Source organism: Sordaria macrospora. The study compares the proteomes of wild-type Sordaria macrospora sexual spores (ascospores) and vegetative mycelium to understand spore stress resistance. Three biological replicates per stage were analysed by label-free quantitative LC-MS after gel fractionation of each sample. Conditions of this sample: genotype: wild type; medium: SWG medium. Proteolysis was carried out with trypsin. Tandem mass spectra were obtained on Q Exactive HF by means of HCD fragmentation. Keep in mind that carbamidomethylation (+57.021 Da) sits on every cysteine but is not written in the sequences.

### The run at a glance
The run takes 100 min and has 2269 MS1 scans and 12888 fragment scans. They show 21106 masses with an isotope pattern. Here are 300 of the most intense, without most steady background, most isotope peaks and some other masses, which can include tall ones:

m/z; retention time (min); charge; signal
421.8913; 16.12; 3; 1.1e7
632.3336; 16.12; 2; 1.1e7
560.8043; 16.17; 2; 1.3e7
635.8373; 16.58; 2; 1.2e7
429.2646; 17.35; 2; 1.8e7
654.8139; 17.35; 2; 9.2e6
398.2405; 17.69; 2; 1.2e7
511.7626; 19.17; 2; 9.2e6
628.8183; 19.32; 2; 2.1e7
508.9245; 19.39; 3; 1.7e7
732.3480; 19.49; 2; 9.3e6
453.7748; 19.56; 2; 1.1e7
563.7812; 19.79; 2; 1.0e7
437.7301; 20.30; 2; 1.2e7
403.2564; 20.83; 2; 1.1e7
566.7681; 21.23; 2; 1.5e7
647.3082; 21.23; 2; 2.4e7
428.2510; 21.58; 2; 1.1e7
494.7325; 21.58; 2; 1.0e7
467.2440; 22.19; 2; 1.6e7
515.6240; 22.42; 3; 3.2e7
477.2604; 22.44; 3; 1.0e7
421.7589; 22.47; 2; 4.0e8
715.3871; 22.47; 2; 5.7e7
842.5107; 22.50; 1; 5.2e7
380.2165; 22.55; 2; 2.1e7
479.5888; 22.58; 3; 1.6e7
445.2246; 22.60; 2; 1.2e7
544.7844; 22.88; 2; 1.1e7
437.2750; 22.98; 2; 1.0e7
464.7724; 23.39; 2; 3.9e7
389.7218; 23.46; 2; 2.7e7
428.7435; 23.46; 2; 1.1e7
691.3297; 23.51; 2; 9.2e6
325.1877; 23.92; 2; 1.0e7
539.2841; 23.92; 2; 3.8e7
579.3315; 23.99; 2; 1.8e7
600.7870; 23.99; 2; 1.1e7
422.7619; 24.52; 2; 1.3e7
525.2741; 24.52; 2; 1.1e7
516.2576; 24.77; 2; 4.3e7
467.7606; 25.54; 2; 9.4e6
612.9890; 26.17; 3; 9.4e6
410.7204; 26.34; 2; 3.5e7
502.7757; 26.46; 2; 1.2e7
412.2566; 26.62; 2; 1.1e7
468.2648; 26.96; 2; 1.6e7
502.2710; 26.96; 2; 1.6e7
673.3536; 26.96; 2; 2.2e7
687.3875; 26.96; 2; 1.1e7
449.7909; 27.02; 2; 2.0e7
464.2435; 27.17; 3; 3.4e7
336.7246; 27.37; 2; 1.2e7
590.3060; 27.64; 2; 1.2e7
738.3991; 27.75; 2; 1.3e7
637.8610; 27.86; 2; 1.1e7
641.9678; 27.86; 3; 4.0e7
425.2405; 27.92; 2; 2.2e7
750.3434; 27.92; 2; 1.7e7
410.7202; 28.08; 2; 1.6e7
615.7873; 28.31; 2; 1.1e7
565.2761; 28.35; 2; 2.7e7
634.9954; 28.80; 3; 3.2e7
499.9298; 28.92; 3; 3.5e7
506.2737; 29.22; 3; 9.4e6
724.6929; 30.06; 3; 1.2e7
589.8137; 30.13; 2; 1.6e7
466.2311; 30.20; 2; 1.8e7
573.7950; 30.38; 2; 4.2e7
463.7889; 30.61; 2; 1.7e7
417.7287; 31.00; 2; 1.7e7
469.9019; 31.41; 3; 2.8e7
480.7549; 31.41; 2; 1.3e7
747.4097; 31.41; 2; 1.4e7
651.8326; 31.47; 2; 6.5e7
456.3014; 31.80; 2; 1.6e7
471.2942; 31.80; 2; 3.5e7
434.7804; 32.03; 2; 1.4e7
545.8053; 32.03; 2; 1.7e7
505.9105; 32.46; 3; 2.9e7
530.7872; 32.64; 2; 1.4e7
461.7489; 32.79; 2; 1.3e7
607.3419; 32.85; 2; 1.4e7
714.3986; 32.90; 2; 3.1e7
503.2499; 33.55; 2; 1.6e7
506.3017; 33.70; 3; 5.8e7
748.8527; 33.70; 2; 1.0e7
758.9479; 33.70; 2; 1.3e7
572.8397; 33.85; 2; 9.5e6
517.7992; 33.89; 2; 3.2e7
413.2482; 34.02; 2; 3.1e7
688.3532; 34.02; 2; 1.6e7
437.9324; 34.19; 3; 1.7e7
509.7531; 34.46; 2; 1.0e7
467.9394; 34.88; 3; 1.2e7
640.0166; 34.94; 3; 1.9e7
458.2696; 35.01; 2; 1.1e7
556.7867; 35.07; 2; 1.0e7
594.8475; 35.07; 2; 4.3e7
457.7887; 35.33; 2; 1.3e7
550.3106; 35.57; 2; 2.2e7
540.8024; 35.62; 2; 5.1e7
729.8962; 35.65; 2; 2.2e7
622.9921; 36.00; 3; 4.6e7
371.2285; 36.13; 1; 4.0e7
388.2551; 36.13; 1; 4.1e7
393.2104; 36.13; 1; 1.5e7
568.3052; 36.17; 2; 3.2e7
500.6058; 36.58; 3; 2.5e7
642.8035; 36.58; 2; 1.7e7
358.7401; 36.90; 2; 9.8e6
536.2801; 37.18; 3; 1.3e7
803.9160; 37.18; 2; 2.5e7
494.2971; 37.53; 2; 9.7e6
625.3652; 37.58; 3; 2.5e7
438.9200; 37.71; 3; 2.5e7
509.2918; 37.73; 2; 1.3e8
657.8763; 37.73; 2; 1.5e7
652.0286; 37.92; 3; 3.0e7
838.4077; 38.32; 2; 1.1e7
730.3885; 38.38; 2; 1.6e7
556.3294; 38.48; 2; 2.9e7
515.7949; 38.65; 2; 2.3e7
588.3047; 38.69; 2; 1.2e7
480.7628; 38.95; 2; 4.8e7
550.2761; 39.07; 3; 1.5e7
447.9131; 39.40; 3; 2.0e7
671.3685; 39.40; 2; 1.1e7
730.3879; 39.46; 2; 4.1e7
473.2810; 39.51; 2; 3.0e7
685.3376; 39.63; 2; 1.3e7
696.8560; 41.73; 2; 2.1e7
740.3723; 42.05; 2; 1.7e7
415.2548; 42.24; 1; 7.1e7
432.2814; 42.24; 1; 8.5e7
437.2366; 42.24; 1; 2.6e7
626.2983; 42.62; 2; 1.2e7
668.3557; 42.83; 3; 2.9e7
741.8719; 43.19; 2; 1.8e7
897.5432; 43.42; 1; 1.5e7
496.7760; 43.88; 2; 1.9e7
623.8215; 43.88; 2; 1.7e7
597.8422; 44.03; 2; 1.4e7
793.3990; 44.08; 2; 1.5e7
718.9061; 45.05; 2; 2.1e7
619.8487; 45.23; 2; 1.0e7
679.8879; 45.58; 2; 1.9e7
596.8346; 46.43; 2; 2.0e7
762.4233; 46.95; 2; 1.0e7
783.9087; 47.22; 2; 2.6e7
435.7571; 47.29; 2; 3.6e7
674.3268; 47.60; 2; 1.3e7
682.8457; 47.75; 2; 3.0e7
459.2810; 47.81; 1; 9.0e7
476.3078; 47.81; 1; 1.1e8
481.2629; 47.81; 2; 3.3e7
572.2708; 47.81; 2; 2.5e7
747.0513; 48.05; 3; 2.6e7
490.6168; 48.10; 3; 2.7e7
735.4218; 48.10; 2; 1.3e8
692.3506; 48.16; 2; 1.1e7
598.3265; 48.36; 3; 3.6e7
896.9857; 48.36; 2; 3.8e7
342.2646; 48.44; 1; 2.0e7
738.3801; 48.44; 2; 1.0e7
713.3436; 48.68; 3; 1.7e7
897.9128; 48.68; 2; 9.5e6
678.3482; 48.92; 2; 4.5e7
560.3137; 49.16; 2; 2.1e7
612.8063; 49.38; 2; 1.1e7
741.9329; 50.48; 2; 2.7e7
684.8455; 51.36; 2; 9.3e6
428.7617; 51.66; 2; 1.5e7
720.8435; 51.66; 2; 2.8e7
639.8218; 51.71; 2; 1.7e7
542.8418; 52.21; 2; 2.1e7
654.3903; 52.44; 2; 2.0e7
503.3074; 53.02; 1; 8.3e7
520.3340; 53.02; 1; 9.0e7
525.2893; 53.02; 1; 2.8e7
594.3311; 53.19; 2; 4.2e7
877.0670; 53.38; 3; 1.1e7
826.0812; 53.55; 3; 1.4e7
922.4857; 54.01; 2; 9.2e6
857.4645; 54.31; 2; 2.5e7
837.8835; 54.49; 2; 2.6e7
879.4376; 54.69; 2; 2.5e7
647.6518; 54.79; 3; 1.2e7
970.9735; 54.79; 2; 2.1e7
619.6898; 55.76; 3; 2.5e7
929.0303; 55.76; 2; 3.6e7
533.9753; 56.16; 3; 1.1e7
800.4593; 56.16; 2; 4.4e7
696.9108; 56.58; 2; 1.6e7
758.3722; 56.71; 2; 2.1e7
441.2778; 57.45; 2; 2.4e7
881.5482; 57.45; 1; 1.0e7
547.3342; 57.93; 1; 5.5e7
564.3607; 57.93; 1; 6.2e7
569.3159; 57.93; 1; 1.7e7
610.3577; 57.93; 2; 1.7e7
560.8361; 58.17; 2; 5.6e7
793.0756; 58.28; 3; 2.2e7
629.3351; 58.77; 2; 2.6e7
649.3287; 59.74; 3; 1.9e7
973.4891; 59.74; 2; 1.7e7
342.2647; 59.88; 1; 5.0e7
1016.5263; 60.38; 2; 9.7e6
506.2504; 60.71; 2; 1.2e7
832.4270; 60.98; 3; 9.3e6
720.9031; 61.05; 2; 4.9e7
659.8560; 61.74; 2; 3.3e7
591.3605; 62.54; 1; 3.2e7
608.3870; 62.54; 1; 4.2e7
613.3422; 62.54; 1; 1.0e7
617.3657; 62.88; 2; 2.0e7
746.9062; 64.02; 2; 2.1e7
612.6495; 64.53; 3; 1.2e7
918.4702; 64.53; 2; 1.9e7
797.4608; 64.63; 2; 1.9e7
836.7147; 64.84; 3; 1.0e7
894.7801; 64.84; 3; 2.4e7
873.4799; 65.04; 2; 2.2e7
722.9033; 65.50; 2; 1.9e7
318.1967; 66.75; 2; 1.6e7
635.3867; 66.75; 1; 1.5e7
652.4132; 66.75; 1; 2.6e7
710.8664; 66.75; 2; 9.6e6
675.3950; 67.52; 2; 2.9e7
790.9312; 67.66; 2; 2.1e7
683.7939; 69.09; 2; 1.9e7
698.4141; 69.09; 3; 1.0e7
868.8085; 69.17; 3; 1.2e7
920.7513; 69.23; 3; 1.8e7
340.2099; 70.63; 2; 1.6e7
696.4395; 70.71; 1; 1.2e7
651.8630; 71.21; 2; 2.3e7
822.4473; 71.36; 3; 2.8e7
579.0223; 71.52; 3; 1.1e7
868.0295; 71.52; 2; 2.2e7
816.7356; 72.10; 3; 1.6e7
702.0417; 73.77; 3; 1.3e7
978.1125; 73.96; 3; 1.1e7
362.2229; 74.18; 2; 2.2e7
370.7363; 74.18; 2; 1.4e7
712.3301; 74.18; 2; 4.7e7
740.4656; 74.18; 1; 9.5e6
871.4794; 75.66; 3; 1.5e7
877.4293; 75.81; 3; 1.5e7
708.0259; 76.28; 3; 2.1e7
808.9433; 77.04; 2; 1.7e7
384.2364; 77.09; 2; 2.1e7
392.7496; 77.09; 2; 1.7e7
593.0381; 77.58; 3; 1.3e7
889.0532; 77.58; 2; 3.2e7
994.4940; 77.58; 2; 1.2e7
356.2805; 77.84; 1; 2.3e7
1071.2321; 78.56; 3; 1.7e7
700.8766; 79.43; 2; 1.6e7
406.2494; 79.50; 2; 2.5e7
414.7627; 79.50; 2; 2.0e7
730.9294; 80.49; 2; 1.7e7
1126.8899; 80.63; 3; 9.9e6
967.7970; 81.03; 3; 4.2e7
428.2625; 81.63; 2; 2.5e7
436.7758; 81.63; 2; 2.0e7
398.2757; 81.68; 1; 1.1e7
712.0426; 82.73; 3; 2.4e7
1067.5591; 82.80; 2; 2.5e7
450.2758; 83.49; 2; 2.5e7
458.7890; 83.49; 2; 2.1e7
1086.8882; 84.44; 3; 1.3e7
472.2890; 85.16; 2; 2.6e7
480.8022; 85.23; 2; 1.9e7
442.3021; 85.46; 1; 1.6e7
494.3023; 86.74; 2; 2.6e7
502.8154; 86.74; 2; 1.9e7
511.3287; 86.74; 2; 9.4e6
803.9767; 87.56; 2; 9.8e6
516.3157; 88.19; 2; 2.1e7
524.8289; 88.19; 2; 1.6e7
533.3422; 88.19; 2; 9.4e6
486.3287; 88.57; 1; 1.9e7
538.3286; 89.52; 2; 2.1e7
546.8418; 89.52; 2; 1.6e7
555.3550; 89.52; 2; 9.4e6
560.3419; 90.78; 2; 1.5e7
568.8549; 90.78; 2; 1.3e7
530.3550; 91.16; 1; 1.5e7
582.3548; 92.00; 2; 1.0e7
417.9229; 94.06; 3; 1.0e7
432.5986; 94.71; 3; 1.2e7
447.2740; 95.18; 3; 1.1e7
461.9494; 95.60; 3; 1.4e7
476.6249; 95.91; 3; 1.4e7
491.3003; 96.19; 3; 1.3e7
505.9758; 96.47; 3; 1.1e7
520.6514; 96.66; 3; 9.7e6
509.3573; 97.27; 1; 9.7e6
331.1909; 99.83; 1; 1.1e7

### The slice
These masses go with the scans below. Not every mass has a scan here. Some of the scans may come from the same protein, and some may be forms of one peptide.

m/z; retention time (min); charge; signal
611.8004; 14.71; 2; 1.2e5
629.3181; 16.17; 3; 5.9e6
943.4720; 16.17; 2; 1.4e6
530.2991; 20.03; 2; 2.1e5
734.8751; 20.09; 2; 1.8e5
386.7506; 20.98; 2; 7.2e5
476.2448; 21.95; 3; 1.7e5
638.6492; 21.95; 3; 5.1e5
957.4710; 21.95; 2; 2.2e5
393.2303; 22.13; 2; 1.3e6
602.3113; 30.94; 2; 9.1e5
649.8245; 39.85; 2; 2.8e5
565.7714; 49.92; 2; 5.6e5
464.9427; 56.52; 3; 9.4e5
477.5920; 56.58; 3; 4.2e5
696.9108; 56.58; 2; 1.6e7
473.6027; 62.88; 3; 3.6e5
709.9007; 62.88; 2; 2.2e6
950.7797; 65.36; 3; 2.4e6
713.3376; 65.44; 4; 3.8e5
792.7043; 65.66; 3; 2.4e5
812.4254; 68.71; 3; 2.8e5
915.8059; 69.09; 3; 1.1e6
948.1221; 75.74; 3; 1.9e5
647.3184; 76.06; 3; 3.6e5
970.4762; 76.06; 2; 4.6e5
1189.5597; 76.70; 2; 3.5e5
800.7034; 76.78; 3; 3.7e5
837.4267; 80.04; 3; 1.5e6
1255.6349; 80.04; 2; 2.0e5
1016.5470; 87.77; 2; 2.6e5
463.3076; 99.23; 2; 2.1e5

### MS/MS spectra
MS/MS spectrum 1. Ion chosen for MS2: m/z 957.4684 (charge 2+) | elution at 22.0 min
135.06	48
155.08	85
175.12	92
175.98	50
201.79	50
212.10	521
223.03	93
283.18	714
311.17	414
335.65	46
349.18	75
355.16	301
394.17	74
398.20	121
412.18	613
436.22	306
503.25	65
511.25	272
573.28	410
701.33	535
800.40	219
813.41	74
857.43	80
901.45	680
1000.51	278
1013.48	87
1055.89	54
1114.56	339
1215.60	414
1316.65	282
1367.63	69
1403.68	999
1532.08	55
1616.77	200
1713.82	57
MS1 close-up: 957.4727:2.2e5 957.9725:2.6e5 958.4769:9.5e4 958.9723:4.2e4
Marked peaks: 175.12 y1; 349.18 y3; 436.22 y4; 573.28 y5; 701.33 y6; 800.40 y7; 901.45 y8; 1000.51 y9; 1114.56 y10; 1215.60 y11; 1316.65 y12; 1403.68 y13; 1616.77 y16; 1713.82 y17; 857.43 y17++; 355.16 b4; 412.18 b5; 511.25 b6; 1013.48 b11; 394.17 b5-H2O; 155.08 internal PG; 212.10 internal PGG; 311.17 internal PGGV; 398.20 internal PGGVS
Possible identities:
* [+27.9949]-TAPGGVSTTNVTVQHSSSR (confidence 90%)
Source protein: Inorganic pyrophosphatase (SMACR_00229, A0A8S9A903)

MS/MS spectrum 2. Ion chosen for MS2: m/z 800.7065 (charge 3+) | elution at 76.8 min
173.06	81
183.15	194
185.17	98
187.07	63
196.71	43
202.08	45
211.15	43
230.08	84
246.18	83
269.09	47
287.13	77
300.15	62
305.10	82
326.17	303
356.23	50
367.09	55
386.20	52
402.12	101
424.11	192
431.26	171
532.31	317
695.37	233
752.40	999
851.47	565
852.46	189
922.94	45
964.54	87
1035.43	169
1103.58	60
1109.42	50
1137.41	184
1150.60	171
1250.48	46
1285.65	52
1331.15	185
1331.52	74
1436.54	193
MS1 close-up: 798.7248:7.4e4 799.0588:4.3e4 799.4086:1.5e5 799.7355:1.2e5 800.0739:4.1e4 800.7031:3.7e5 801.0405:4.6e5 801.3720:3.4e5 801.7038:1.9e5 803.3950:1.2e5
Marked peaks: 246.18 y2; 431.26 y4; 532.31 y5; 695.37 y6; 752.40 y7; 851.47 y8; 964.54 y9; 1150.60 y11; 173.06 b2; 424.11 b4; 1137.41 b10; 1250.48 b11; 1436.54 b13; 356.23 y3-H2O; 269.09 b3-H2O; 1109.42 a10; 183.15 internal PL-CO; 187.07 internal GE; 202.08 internal DN-CO; 211.15 internal PL; 230.08 internal DN; 287.13 internal TGQ; 300.15 internal EIG; 326.17 internal PLD; 367.09 internal DND[+21.9819]
Possible identities:
* GDNDPLDVCEIGELVGYTGQVK, carrying a sodium ion in place of a proton (+21.982 Da) at an undetermined site (confidence 90%)
Source protein: Inorganic pyrophosphatase (SMACR_00229, A0A8S9A903)

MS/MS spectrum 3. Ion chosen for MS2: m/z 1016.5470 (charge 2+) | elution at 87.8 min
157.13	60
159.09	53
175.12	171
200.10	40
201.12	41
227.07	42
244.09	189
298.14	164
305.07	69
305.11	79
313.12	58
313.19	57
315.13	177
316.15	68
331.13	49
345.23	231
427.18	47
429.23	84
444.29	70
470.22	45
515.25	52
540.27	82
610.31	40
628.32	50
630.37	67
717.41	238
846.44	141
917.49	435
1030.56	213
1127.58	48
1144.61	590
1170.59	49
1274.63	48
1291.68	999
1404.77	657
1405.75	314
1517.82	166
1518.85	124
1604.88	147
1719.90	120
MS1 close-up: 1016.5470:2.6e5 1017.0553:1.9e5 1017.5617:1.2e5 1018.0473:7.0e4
Marked peaks: 175.12 y1; 345.23 y3; 444.29 y4; 630.37 y5; 717.41 y6; 846.44 y7; 917.49 y8; 1030.56 y9; 1144.61 y10; 1291.68 y11; 1404.77 y12; 1517.82 y13; 1604.88 y14; 1719.90 y15; 313.19 b3; 515.25 b5; 628.32 b6; 1127.58 y10-NH3; 610.31 b6-H2O; 157.13 a2; 200.10 internal AQ; 201.12 internal SL; 244.09 internal QD; 298.14 internal DSL-H2O; 313.12 internal QDS-H2O; 315.13 internal AQD; 316.15 internal DSL; 331.13 internal QDS; 429.23 internal DSLL; 159.09 imm(W)
Possible identities:
* LAQDSLLFNLAESWVGLR (confidence 99%)
Source protein: Coatomer subunit epsilon (SMACR_02690, A0A8S9A5W7)

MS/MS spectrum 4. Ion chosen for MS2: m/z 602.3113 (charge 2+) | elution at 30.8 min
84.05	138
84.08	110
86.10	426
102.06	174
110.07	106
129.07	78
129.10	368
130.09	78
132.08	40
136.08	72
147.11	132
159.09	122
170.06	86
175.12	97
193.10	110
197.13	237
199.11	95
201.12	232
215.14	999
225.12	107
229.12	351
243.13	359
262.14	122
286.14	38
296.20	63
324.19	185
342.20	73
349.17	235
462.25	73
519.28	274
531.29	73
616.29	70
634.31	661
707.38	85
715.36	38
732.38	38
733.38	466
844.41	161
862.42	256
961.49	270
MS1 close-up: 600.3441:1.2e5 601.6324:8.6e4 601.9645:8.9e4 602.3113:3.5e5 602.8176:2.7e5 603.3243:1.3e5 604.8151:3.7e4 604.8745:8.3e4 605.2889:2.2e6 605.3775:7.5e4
Marked peaks: 147.11 y1; 262.14 y2; 349.17 y3; 462.25 y4; 519.28 y5; 634.31 y6; 733.38 y7; 862.42 y8; 961.49 y9; 243.13 b2; 342.20 b3; 129.10 y1-H2O; 130.09 y1-NH3; 616.29 y6-H2O; 715.36 y7-H2O; 844.41 y8-H2O; 225.12 b2-H2O; 324.19 b3-H2O; 102.06 a1; 215.14 a2; 201.12 internal LS; 229.12 internal VE; 286.14 internal N[+0.9840]GL; 84.05 imm(E-H2O); 84.08 imm(K-NH3); 86.10 imm(L/I)
Possible identities:
* EIVEVN[+0.9840]GLSDK (confidence 99%)
Source protein: type I protein arginine methyltransferase (SMACR_05186, A0A8S8ZTW4)

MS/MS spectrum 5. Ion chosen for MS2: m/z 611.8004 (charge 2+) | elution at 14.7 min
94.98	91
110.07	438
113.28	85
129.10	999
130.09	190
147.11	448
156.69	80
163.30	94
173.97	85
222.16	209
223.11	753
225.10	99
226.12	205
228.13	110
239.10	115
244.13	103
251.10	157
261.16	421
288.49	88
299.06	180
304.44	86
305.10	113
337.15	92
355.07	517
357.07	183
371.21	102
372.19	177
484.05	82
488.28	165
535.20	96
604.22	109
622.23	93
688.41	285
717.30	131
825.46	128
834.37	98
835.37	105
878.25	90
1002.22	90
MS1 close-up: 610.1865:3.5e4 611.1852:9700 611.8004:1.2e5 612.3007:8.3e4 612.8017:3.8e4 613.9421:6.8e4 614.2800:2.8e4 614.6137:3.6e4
Marked peaks: 147.11 y1; 261.16 y2; 488.28 y4; 688.41 y6; 825.46 y7; 251.10 b2; 535.20 b4; 622.23 b5; 834.37 b7; 129.10 y1-H2O; 130.09 y1-NH3; 244.13 y2-NH3; 371.21 y3-H2O; 372.19 y3-NH3; 604.22 b5-H2O; 717.30 b6-H2O; 223.11 a2; 225.10 internal HS; 228.13 internal VQ; 110.07 imm(H)
Possible identities:
* SYM[+15.9949]HSIVQNK (confidence 99%)
Source protein: type I protein arginine methyltransferase (SMACR_05186, A0A8S8ZTW4)

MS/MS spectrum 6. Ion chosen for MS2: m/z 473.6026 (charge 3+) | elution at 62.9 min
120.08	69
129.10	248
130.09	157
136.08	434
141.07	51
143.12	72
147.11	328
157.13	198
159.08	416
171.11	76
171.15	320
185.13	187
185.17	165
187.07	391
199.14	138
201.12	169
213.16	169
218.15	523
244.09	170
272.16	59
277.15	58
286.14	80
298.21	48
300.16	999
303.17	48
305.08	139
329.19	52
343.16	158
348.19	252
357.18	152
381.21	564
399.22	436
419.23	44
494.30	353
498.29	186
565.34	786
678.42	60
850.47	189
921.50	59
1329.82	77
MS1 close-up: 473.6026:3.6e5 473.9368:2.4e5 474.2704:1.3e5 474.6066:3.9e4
Marked peaks: 147.11 y1; 218.15 y2; 381.21 y3; 494.30 y4; 565.34 y5; 678.42 y6; 850.47 y8; 921.50 y9; 187.07 b2; 300.16 b3; 399.22 b4; 498.29 b5; 129.10 y1-H2O; 130.09 y1-NH3; 201.12 y2-NH3; 159.08 a2; 272.16 a3; 143.12 internal VA-CO; 157.13 internal AI-CO; 171.11 internal VA; 171.15 internal VV-CO; 185.13 internal AI; 185.17 internal IV-CO; 199.14 internal VV; 213.16 internal IV; 244.09 internal AGD; 277.15 internal LY; 286.14 internal GDI; 298.21 internal IAL; 343.16 internal VAGD; 348.19 internal ALY; 357.18 internal AGDI; 419.23 internal ALYA; 136.08 imm(Y)
Possible identities:
* DAIVVAGDIALYAK (confidence 99%)
Source protein: Hydroxymethylglutaryl-CoA synthase (SMACR_06340, A0A8S8ZYV6)

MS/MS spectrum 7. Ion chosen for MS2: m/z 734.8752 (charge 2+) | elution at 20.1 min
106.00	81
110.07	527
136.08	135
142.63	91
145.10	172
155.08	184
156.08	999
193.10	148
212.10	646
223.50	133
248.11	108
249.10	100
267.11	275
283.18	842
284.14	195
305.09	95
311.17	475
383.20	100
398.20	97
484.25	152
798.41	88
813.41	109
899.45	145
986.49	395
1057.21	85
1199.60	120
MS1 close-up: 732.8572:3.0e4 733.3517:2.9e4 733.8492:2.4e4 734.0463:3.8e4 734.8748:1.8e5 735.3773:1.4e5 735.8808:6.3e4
Marked peaks: 156.08 y1; 284.14 y2; 383.20 y3; 484.25 y4; 798.41 y7; 899.45 y8; 986.49 y9; 1199.60 y12; 267.11 y2-NH3; 155.08 b2-H2O; 145.10 a2; 212.10 internal PGG; 311.17 internal PGGV; 398.20 internal PGGVS; 110.07 imm(H)
Possible identities:
* TAPGGVSTTNVTVQH (confidence 99%)
Source protein: Inorganic pyrophosphatase (SMACR_00229, A0A8S9A903)

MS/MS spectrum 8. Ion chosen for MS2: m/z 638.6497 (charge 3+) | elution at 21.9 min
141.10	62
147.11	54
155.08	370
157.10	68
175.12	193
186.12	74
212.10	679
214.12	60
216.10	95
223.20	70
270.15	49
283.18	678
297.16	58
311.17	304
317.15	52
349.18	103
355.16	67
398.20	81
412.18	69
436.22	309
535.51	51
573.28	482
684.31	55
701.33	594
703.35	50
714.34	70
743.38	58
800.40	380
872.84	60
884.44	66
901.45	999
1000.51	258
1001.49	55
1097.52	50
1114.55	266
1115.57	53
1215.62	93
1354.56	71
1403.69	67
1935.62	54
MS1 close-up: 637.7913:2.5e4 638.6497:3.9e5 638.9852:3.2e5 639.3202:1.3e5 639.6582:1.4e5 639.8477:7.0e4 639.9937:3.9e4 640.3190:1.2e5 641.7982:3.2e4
The same neutral mass as scan 1, in a different charge state and at about the same time. Shared peaks include that scan's y4, y5, y6, y7, y8, y9, y11 and y13.
Marked peaks: 175.12 y1; 349.18 y3; 436.22 y4; 573.28 y5; 701.33 y6; 800.40 y7; 901.45 y8; 1000.51 y9; 1215.62 y11; 1403.69 y13; 355.16 b4; 412.18 b5; 1114.55 b12; 684.31 y6-NH3; 743.38 y14-NH3++; 1097.52 b12-NH3; 270.15 a3; 155.08 internal PG; 157.10 internal GV; 212.10 internal PGG; 216.10 internal TN; 311.17 internal PGGV; 317.15 internal TTN
Possible identities:
* [+27.9949]-TAPGGVSTTNVTVQHSSSR (confidence 80%)
Source protein: Inorganic pyrophosphatase (SMACR_00229, A0A8S9A903), if the peptide is right

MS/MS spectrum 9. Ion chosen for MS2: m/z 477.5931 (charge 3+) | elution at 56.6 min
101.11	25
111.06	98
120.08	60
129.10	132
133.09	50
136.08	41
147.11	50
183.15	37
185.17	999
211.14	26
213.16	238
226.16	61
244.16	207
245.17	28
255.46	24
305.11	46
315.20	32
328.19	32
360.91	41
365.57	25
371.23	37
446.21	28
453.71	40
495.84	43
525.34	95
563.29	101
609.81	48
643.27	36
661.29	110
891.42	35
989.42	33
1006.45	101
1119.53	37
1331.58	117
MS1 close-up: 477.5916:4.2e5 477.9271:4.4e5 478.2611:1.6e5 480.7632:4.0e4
Marked peaks: 147.11 y1; 244.16 y2; 315.20 y3; 525.34 y5; 891.42 y8; 446.21 y8++; 1006.45 y9; 1119.53 y10; 609.81 y11++; 213.16 b2; 129.10 y1-H2O; 226.16 y2-H2O; 661.29 y6-NH3; 989.42 y9-NH3; 185.17 a2; 183.15 internal PL-CO; 211.14 internal PL; 328.19 internal VID; 101.11 imm(K)
Possible identities:
* VIVIDVNDPLAPK + a calcium ion in place of two protons (+37.947 Da) (site open) (confidence 90%)
Source protein: Inorganic pyrophosphatase (SMACR_00229, A0A8S9A903)

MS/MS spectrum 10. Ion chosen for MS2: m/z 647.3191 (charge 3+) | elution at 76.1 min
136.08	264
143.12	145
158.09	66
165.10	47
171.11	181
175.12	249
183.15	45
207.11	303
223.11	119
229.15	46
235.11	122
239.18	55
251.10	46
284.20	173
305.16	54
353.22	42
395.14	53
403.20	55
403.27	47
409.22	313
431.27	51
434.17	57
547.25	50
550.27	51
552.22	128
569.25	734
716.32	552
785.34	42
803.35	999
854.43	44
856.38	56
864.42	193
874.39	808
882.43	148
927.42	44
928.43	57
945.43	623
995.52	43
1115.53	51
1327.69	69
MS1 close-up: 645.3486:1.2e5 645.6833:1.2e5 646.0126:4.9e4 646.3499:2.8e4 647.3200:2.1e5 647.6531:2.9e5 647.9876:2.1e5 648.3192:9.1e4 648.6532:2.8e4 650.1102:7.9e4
Marked peaks: 175.12 y1; 409.22 y3; 569.25 y4; 716.32 y5; 803.35 y6; 874.39 y7; 945.43 y8; 1115.53 y10; 171.11 b2; 284.20 b3; 431.27 b4; 882.43 b9; 995.52 b10; 158.09 y1-NH3; 305.16 y2-NH3; 552.22 y4-NH3; 785.34 y6-H2O; 856.38 y7-H2O; 927.42 y8-H2O; 864.42 b9-H2O; 143.12 a2; 403.27 a4; 207.11 internal FS-CO; 223.11 internal SY-CO; 235.11 internal FS; 251.10 internal SY; 395.14 internal SFC; 136.08 imm(Y)
Possible identities:
* IGLFSYGSGLAASFCSFR (confidence 99%)
Source protein: Hydroxymethylglutaryl-CoA synthase (SMACR_06340, A0A8S8ZYV6)

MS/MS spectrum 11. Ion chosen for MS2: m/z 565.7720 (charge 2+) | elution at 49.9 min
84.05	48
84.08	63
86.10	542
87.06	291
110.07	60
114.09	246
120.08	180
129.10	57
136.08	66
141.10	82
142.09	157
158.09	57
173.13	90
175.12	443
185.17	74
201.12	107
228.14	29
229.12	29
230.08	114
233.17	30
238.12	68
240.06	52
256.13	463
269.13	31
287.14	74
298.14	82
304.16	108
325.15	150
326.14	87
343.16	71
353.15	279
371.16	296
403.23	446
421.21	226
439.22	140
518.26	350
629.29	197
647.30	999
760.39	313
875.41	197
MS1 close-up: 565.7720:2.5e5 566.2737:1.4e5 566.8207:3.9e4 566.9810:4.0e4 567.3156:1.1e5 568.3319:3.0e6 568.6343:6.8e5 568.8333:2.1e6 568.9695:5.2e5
Marked peaks: 175.12 y1; 304.16 y2; 403.23 y3; 518.26 y4; 647.30 y5; 760.39 y6; 875.41 y7; 142.09 b1; 256.13 b2; 371.16 b3; 158.09 y1-NH3; 287.14 y2-NH3; 629.29 y5-H2O; 238.12 b2-H2O; 353.15 b3-H2O; 114.09 a1; 228.14 a2; 343.16 a3; 201.12 internal DI-CO; 229.12 internal DI; 230.08 internal ND; 84.05 imm(E-H2O); 86.10 imm(L/I); 87.06 imm(N)
Possible identities:
* [+27.9949]-LNDIEDVER (confidence 90%)
Source protein: Inorganic pyrophosphatase (SMACR_00229, A0A8S9A903)

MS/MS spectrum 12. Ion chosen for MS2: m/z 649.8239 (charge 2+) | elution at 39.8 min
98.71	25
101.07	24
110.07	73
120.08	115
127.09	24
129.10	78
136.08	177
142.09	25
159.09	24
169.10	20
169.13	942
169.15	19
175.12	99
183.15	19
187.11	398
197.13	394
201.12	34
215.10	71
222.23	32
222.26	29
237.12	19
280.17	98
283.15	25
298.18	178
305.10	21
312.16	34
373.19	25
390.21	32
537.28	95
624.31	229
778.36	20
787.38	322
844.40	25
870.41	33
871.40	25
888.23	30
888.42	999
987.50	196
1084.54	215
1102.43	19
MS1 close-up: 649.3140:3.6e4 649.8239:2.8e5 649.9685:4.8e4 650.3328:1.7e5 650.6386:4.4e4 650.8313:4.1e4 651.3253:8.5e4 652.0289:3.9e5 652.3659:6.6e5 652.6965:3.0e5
Marked peaks: 175.12 y1; 390.21 y3; 537.28 y4; 624.31 y5; 787.38 y6; 888.42 y7; 987.50 y8; 1084.54 y9; 215.10 b2; 312.16 b3; 373.19 y3-NH3; 870.41 y7-H2O; 871.40 y7-NH3; 187.11 a2; 169.13 internal VP-CO; 197.13 internal VP; 201.12 internal VT; 280.17 internal PVT-H2O; 298.18 internal PVT; 120.08 imm(F); 136.08 imm(Y)
Possible identities:
* DVPVTYSFTNR (confidence 99%)
Source protein: nicotinate phosphoribosyltransferase (SMACR_01330, A0A8S8ZW58)

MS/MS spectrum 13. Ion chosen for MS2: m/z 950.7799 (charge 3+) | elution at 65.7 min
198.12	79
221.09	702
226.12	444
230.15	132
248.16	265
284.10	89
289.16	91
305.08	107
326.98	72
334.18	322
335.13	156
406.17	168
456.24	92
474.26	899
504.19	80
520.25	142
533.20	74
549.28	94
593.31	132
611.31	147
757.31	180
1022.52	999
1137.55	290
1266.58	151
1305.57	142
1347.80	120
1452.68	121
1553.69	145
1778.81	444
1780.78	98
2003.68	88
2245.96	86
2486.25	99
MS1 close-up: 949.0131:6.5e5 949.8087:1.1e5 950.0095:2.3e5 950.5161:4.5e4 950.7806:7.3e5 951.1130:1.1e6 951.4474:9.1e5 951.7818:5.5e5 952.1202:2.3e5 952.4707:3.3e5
Marked peaks: 248.16 y2; 474.26 y4; 611.31 y5; 1022.52 y9; 1137.55 y10; 1266.58 y11; 1452.68 y12; 1553.69 y13; 1778.81 y15; 221.09 b2; 334.18 b3; 520.25 b4; 230.15 y2-H2O; 456.24 y4-H2O; 593.31 y5-H2O; 198.12 internal PQ-CO; 226.12 internal PQ; 335.13 internal NYG; 406.17 internal NYGA; 549.28 internal PNSIH; 757.31 internal PQTWED
Possible identities:
* GYLWNYGAFPQTWEDPNSIHPETK (confidence 99%)
Source protein: Inorganic pyrophosphatase (SMACR_00229, A0A8S9A903)

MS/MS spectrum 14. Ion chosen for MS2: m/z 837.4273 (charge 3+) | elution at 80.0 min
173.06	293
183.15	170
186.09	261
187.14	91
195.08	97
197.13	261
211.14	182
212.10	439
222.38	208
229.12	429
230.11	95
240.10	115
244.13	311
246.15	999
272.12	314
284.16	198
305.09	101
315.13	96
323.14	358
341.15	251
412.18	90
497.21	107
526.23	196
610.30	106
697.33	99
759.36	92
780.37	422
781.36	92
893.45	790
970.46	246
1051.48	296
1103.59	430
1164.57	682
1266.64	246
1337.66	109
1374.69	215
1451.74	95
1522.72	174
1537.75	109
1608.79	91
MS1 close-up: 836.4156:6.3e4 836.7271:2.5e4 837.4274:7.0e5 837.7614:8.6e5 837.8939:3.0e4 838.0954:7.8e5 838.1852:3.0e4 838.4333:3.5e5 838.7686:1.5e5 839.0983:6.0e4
Marked peaks: 246.15 y2; 173.06 b2; 272.12 b3; 1051.48 b10; 1164.57 b11; 1374.69 b13; 1537.75 b14; 1608.79 b15; 229.12 y2-NH3; 244.13 a3; 284.16 internal PVS; 315.13 internal NAE; 610.30 internal PFHDI
Possible identities:
* DGVPVSPFHDIPLYANAEQTILN (confidence 90%)
Source protein: Inorganic pyrophosphatase (SMACR_00229, A0A8S9A903)

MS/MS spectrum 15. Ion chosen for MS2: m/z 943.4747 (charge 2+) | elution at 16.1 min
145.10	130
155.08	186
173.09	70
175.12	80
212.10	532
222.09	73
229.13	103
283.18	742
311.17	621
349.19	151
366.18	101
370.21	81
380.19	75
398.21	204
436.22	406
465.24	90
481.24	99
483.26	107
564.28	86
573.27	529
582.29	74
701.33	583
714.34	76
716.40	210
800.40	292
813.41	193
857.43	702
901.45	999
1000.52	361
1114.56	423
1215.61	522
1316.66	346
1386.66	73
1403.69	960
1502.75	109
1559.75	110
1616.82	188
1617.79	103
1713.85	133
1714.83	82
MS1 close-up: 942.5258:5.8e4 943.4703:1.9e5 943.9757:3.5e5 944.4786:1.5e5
Compared with scan 1, the neutral mass is about 27.99 Da lighter. The peaks in common include scan 1's y8, y9, y10, y11, y12, y13, y17 and y17++. Moved by the same mass: that scan's b6 to 483.26.
Marked peaks: 175.12 y1; 349.19 y3; 436.22 y4; 573.27 y5; 701.33 y6; 800.40 y7; 901.45 y8; 1000.52 y9; 1114.56 y10; 1215.61 y11; 1316.66 y12; 1403.69 y13; 1502.75 y14; 1713.85 y17; 857.43 y17++; 173.09 b2; 483.26 b6; 1386.66 y13-NH3; 155.08 b2-H2O; 366.18 b5-H2O; 465.24 b6-H2O; 145.10 a2; 212.10 internal PGG; 311.17 internal PGGV; 398.21 internal PGGVS
Possible identities:
* TAPGGVSTTNVTVQHSSSR (confidence 99%)
Source protein: Inorganic pyrophosphatase (SMACR_00229, A0A8S9A903)

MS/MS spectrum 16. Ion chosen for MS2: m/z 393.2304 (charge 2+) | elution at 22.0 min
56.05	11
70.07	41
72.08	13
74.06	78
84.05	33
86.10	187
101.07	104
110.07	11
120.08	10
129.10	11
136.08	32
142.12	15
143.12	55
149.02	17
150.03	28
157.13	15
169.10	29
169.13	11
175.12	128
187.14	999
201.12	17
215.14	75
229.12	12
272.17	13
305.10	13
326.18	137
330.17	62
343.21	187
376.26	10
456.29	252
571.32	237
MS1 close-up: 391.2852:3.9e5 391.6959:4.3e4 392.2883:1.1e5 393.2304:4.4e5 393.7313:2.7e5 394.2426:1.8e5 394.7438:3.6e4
Marked peaks: 175.12 y1; 343.21 y3; 456.29 y4; 571.32 y5; 215.14 b2; 330.17 b3; 326.18 y3-NH3; 74.06 a1; 187.14 a2; 169.10 internal PA; 201.12 internal LD-CO; 229.12 internal LD; 70.07 imm(P); 86.10 imm(L/I)
Possible identities:
* TLDLPAR (confidence 90%)
Source protein: Hydroxymethylglutaryl-CoA synthase (SMACR_06340, A0A8S8ZYV6)

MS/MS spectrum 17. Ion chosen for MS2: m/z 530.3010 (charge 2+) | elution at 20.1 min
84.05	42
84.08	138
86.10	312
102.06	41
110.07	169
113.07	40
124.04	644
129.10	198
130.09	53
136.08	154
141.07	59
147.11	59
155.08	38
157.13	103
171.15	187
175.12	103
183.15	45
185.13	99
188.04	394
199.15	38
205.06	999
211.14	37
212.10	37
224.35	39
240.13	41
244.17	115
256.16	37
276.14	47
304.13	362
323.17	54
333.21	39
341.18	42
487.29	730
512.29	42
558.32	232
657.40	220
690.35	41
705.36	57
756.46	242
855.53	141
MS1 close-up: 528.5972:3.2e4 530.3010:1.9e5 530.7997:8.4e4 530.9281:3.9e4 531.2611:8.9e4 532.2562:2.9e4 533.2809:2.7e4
Marked peaks: 147.11 y1; 333.21 y3; 487.29 y5; 558.32 y6; 657.40 y7; 756.46 y8; 855.53 y9; 205.06 b2; 304.13 b3; 129.10 y1-H2O; 130.09 y1-NH3; 141.07 b2-CH4SO; 240.13 b3-CH4SO; 276.14 a3; 155.08 internal PG; 341.18 internal PGSV; 84.08 imm(K-NH3)
Possible identities:
* GM[+15.9949]VVVAPGSVK (confidence 99%)
Source protein: Elongation factor Tu (SMACR_02588, A0A8S8ZRP3)

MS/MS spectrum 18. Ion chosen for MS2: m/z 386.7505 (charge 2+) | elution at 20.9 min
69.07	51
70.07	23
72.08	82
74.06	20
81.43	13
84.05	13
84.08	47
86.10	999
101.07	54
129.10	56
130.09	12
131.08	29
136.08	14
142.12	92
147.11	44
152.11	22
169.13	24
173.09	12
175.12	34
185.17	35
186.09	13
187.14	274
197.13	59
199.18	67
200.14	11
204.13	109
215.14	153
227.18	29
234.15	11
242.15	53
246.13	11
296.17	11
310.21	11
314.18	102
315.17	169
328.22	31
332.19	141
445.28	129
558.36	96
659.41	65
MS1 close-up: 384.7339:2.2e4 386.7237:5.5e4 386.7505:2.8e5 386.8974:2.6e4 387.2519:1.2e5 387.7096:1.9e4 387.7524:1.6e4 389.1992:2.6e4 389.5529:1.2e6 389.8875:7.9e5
Marked peaks: 147.11 y1; 204.13 y2; 332.19 y3; 445.28 y4; 558.36 y5; 659.41 y6; 215.14 b2; 328.22 b3; 129.10 y1-H2O; 130.09 y1-NH3; 314.18 y3-H2O; 315.17 y3-NH3; 197.13 b2-H2O; 310.21 b3-H2O; 187.14 a2; 186.09 internal QG; 199.18 internal LI-CO; 227.18 internal LI; 242.15 internal IQ; 74.06 imm(T); 84.05 imm(Q-NH3); 84.08 imm(K-NH3); 86.10 imm(L/I); 101.07 imm(Q)
Possible identities:
* ITLIQGK (confidence 99%)
Source protein: type I protein arginine methyltransferase (SMACR_05186, A0A8S8ZTW4)

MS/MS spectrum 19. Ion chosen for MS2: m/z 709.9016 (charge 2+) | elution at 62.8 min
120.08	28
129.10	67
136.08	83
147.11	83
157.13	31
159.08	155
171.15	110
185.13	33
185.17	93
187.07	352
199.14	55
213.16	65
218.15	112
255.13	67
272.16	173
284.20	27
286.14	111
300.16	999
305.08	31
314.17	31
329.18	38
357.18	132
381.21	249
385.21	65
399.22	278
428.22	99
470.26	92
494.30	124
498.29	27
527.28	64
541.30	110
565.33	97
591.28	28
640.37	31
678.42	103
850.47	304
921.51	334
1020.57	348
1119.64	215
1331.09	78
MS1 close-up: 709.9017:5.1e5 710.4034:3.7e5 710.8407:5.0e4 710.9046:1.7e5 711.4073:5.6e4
Same neutral mass as scan 6, at another charge and at about the same time. The peaks in common include that scan's y1, y2, y3, y4, y5, y6, y8 and y9.
Marked peaks: 147.11 y1; 218.15 y2; 381.21 y3; 494.30 y4; 565.33 y5; 678.42 y6; 850.47 y8; 921.51 y9; 1020.57 y10; 1119.64 y11; 187.07 b2; 300.16 b3; 399.22 b4; 498.29 b5; 129.10 y1-H2O; 159.08 a2; 272.16 a3; 157.13 internal AI-CO; 171.15 internal VV-CO; 185.13 internal AI; 185.17 internal IV-CO; 199.14 internal VV; 213.16 internal IV; 284.20 internal AIV; 286.14 internal GDI; 357.18 internal AGDI; 136.08 imm(Y)
Possible identities:
* DAIVVAGDIALYAK (confidence 99%)
Source protein: Hydroxymethylglutaryl-CoA synthase (SMACR_06340, A0A8S8ZYV6)

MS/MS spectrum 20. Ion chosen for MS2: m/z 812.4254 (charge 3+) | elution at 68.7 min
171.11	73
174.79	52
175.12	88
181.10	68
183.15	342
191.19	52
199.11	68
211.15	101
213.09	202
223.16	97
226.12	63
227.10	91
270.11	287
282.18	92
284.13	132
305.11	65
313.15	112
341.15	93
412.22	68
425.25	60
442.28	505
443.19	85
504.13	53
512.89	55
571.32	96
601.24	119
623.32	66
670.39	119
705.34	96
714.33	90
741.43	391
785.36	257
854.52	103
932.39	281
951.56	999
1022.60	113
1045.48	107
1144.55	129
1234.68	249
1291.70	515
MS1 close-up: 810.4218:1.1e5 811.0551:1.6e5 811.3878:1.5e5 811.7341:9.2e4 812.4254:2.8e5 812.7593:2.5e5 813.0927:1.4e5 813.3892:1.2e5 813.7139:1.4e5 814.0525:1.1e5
Marked peaks: 175.12 y1; 442.28 y4; 571.32 y5; 670.39 y6; 741.43 y7; 854.52 y8; 951.56 y9; 1022.60 y10; 1234.68 y12; 1291.70 y13; 199.11 b2; 313.15 b4; 601.24 b7; 714.33 b8; 785.36 b9; 932.39 b10; 1045.48 b11; 1144.55 b12; 425.25 y4-NH3; 181.10 b2-H2O; 171.11 a2; 183.15 internal PI-CO; 211.15 internal PI; 213.09 internal PD; 227.10 internal EP; 270.11 internal GPD; 282.18 internal API; 284.13 internal PDA; 341.15 internal GPDA
Possible identities:
* PTGGAGCIAM[+15.9949]LVGPDAPIAVEPGLR (confidence 99%)
Source protein: Hydroxymethylglutaryl-CoA synthase (SMACR_06340, A0A8S8ZYV6)

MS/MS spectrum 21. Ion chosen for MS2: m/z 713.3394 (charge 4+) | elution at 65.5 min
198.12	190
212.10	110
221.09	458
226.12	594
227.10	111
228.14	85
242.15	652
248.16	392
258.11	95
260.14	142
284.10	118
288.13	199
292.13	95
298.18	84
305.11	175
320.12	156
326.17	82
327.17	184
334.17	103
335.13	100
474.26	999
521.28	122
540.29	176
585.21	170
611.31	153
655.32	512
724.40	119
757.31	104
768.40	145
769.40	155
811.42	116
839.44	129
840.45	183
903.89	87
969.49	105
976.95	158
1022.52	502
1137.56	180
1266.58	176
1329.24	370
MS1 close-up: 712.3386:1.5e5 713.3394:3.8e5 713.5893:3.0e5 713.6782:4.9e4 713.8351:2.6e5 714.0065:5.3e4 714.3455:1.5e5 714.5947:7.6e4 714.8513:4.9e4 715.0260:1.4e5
Same neutral mass as scan 13, in a different charge state and at about the same time. The peaks in common include scan 13's b2, b3, y2, y4, y5, y9, y10 and y11.
Marked peaks: 248.16 y2; 474.26 y4; 611.31 y5; 724.40 y6; 811.42 y7; 1022.52 y9; 1137.56 y10; 1266.58 y11; 221.09 b2; 334.17 b3; 292.13 internal YGA; 327.17 internal PQT; 335.13 internal NYG; 757.31 internal PQTWED
Possible identities:
* GYLWNYGAFPQTWEDPNSIHPETK (confidence 90%)
Source protein: Inorganic pyrophosphatase (SMACR_00229, A0A8S9A903)

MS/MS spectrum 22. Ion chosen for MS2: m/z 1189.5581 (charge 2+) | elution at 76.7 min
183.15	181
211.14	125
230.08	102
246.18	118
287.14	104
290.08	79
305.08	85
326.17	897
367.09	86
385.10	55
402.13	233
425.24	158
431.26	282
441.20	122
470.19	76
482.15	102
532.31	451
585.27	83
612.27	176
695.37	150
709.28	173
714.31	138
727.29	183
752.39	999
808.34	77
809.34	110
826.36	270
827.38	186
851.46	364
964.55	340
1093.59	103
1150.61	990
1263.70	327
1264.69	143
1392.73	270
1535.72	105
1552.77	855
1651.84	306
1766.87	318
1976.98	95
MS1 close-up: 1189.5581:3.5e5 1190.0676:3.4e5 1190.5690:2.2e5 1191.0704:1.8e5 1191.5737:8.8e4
Against scan 2, this peptide measures about 22.00 Da lighter. The peaks in common include that scan's y2, y4, y5, y6, y7, y8, y9 and y11.
Marked peaks: 246.18 y2; 431.26 y4; 532.31 y5; 695.37 y6; 752.39 y7; 851.46 y8; 964.55 y9; 1093.59 y10; 1150.61 y11; 1263.70 y12; 1552.77 y14; 1651.84 y15; 1766.87 y16; 402.13 b4; 612.27 b6; 727.29 b7; 826.36 b8; 385.10 b4-NH3; 482.15 b5-NH3; 709.28 b7-H2O; 809.34 b8-NH3; 183.15 internal PL-CO; 211.14 internal PL; 230.08 internal DN; 287.14 internal TGQ; 290.08 internal CE; 326.17 internal DPL; 425.24 internal PLDV; 441.20 internal DPLD; 585.27 internal PLDVC
Possible identities:
* GDNDPLDVCEIGELVGYTGQVK (confidence 90%)
Source protein: Inorganic pyrophosphatase (SMACR_00229, A0A8S9A903)

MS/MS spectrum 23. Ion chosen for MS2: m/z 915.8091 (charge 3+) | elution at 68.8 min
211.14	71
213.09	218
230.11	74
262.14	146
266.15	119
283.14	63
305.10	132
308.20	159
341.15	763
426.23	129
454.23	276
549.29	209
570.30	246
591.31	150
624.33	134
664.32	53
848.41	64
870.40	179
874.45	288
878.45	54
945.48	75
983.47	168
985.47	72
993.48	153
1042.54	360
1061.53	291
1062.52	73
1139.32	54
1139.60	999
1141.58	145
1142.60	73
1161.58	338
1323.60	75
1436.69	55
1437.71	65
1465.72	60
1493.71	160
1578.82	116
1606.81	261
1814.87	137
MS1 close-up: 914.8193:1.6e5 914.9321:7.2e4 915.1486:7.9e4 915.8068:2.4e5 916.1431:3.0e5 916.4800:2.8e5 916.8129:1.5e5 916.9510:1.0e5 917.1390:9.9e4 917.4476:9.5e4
Marked peaks: 262.14 y2; 549.29 y5; 664.32 y6; 874.45 y8; 945.48 y9; 1042.54 y10; 1139.60 y11; 570.30 y11++; 1814.87 y17; 1061.53 y20++; 624.33 b6; 1493.71 b14; 1606.81 b15; 1465.72 a14; 1578.82 a15; 211.14 internal LP; 213.09 internal PD; 266.15 internal PPA; 283.14 internal PAN; 308.20 internal LPP; 341.15 internal PDQ; 454.23 internal PDQL; 591.31 internal PPAPID
Possible identities:
* VAPDQLPPLPANEELPPAPIDSSIDK, carrying a sodium ion in place of a proton (+21.982 Da) at an undetermined site (confidence 40%)
Source protein: Inorganic pyrophosphatase (SMACR_00229, A0A8S9A903), if the peptide is right

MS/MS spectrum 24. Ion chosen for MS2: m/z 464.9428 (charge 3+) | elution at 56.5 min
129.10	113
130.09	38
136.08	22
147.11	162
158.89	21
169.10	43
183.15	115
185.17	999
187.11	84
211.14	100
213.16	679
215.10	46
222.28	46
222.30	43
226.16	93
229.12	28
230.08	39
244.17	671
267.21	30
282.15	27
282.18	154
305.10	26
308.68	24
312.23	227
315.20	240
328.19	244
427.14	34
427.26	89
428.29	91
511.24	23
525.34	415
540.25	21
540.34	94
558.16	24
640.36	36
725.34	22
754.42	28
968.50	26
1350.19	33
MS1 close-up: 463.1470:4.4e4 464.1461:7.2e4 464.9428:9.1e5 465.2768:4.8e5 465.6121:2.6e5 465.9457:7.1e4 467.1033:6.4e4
Compared with scan 9, this peptide measures about 37.95 Da lighter. Shared peaks include scan 9's b2, y1, y2, y3 and y5. Moved by the same mass: scan 9's y9 to 968.50.
Marked peaks: 147.11 y1; 244.17 y2; 315.20 y3; 428.29 y4; 525.34 y5; 968.50 y9; 213.16 b2; 312.23 b3; 540.34 b5; 129.10 y1-H2O; 130.09 y1-NH3; 226.16 y2-H2O; 185.17 a2; 169.10 internal AP; 183.15 internal PL-CO; 187.11 internal DV-CO; 211.14 internal PL; 215.10 internal DV; 229.12 internal ID; 230.08 internal ND; 282.18 internal PLA; 328.19 internal VID; 427.26 internal VIDV
Possible identities:
* VIVIDVNDPLAPK (confidence 99%)
Source protein: Inorganic pyrophosphatase (SMACR_00229, A0A8S9A903)

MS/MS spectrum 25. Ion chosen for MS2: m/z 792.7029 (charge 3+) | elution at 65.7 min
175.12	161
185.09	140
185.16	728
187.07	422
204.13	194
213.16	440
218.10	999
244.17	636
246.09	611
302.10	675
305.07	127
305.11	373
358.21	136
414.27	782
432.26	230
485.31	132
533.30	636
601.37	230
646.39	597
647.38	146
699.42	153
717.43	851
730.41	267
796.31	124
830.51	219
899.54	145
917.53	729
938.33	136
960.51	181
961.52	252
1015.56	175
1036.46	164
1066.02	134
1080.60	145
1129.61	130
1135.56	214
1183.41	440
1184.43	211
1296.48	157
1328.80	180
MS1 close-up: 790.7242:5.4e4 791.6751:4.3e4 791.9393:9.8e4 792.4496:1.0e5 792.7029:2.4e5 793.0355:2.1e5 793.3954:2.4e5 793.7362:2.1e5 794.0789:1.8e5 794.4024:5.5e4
Marked peaks: 175.12 y1; 432.26 y4; 533.30 y5; 646.39 y6; 717.43 y7; 830.51 y8; 917.53 y9; 1080.60 y10; 1066.02 y18++; 246.09 b2; 1183.41 b9; 1296.48 b10; 699.42 y7-H2O; 899.54 y9-H2O; 218.10 a2
Possible identities:
* [+43.0058]-MAFCDDREDIYSLALTAVSR (confidence 85%)
Source protein: Hydroxymethylglutaryl-CoA synthase (SMACR_06340, A0A8S8ZYV6)

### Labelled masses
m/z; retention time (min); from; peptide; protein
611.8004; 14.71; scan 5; SYM[+15.9949]HSIVQNK; type I protein arginine methyltransferase (A0A8S8ZTW4)
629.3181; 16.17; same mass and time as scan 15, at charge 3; TAPGGVSTTNVTVQHSSSR; Inorganic pyrophosphatase (A0A8S9A903)
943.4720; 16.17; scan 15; TAPGGVSTTNVTVQHSSSR; Inorganic pyrophosphatase (A0A8S9A903)
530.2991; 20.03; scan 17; GM[+15.9949]VVVAPGSVK; Elongation factor Tu (A0A8S8ZRP3)
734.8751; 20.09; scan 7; TAPGGVSTTNVTVQH; Inorganic pyrophosphatase (A0A8S9A903)
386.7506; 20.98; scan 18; ITLIQGK; type I protein arginine methyltransferase (A0A8S8ZTW4)
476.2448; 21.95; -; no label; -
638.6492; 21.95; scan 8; [+27.9949]-TAPGGVSTTNVTVQHSSSR (uncertain); Inorganic pyrophosphatase (A0A8S9A903), if the peptide is right
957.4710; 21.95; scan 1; [+27.9949]-TAPGGVSTTNVTVQHSSSR; Inorganic pyrophosphatase (A0A8S9A903)
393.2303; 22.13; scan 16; TLDLPAR; Hydroxymethylglutaryl-CoA synthase (A0A8S8ZYV6)
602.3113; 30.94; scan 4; EIVEVN[+0.9840]GLSDK; type I protein arginine methyltransferase (A0A8S8ZTW4)
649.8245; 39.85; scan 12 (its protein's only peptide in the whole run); DVPVTYSFTNR; nicotinate phosphoribosyltransferase (A0A8S8ZW58) (rests on one peptide)
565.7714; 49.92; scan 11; [+27.9949]-LNDIEDVER; Inorganic pyrophosphatase (A0A8S9A903)
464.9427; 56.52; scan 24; VIVIDVNDPLAPK; Inorganic pyrophosphatase (A0A8S9A903)
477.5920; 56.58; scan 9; VIVIDVNDPLAPK + a calcium ion in place of two protons (+37.947 Da) (site open); Inorganic pyrophosphatase (A0A8S9A903)
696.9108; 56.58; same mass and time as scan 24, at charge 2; VIVIDVNDPLAPK; Inorganic pyrophosphatase (A0A8S9A903)
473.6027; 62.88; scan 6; DAIVVAGDIALYAK; Hydroxymethylglutaryl-CoA synthase (A0A8S8ZYV6)
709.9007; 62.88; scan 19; DAIVVAGDIALYAK; Hydroxymethylglutaryl-CoA synthase (A0A8S8ZYV6)
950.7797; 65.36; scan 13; GYLWNYGAFPQTWEDPNSIHPETK; Inorganic pyrophosphatase (A0A8S9A903)
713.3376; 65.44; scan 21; GYLWNYGAFPQTWEDPNSIHPETK; Inorganic pyrophosphatase (A0A8S9A903)
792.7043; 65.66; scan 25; [+43.0058]-MAFCDDREDIYSLALTAVSR; Hydroxymethylglutaryl-CoA synthase (A0A8S8ZYV6)
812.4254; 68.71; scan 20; PTGGAGCIAM[+15.9949]LVGPDAPIAVEPGLR; Hydroxymethylglutaryl-CoA synthase (A0A8S8ZYV6)
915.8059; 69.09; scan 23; VAPDQLPPLPANEELPPAPIDSSIDK with a sodium ion in place of a proton (+21.982 Da); the site is not settled (only a guess); Inorganic pyrophosphatase (A0A8S9A903), if the peptide is right
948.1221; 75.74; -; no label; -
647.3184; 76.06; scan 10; IGLFSYGSGLAASFCSFR; Hydroxymethylglutaryl-CoA synthase (A0A8S8ZYV6)
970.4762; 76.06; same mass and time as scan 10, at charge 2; IGLFSYGSGLAASFCSFR; Hydroxymethylglutaryl-CoA synthase (A0A8S8ZYV6)
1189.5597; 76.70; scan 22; GDNDPLDVCEIGELVGYTGQVK; Inorganic pyrophosphatase (A0A8S9A903)
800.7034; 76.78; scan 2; GDNDPLDVCEIGELVGYTGQVK plus a sodium ion in place of a proton (+21.982 Da), site not determined; Inorganic pyrophosphatase (A0A8S9A903)
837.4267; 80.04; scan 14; DGVPVSPFHDIPLYANAEQTILN; Inorganic pyrophosphatase (A0A8S9A903)
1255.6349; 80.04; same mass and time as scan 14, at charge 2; DGVPVSPFHDIPLYANAEQTILN; Inorganic pyrophosphatase (A0A8S9A903)
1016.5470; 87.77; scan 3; LAQDSLLFNLAESWVGLR; Coatomer subunit epsilon (A0A8S9A5W7)
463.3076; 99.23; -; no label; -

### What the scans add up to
- Scans 1, 2, 7, 9, 11, 13, 14, 15, 21, 22 and 24: 7 peptides of Inorganic pyrophosphatase (SMACR_00229, A0A8S9A903). These scans cover residues 114-136, 180-203, 206-227, 247-268 and 326-344 of its 379 residues. Scans 8 and 23 may belong here too.
- Scans 4, 5 and 18: 3 peptides of type I protein arginine methyltransferase (SMACR_05186, A0A8S8ZTW4). These scans cover residues 10-19 and 63-80 of its 159 residues.
- Scans 6, 10, 16, 19, 20 and 25: 5 peptides of Hydroxymethylglutaryl-CoA synthase (SMACR_06340, A0A8S8ZYV6). These scans cover residues 47-66, 141-154, 159-183, 361-378 and 389-395 of its 454 residues.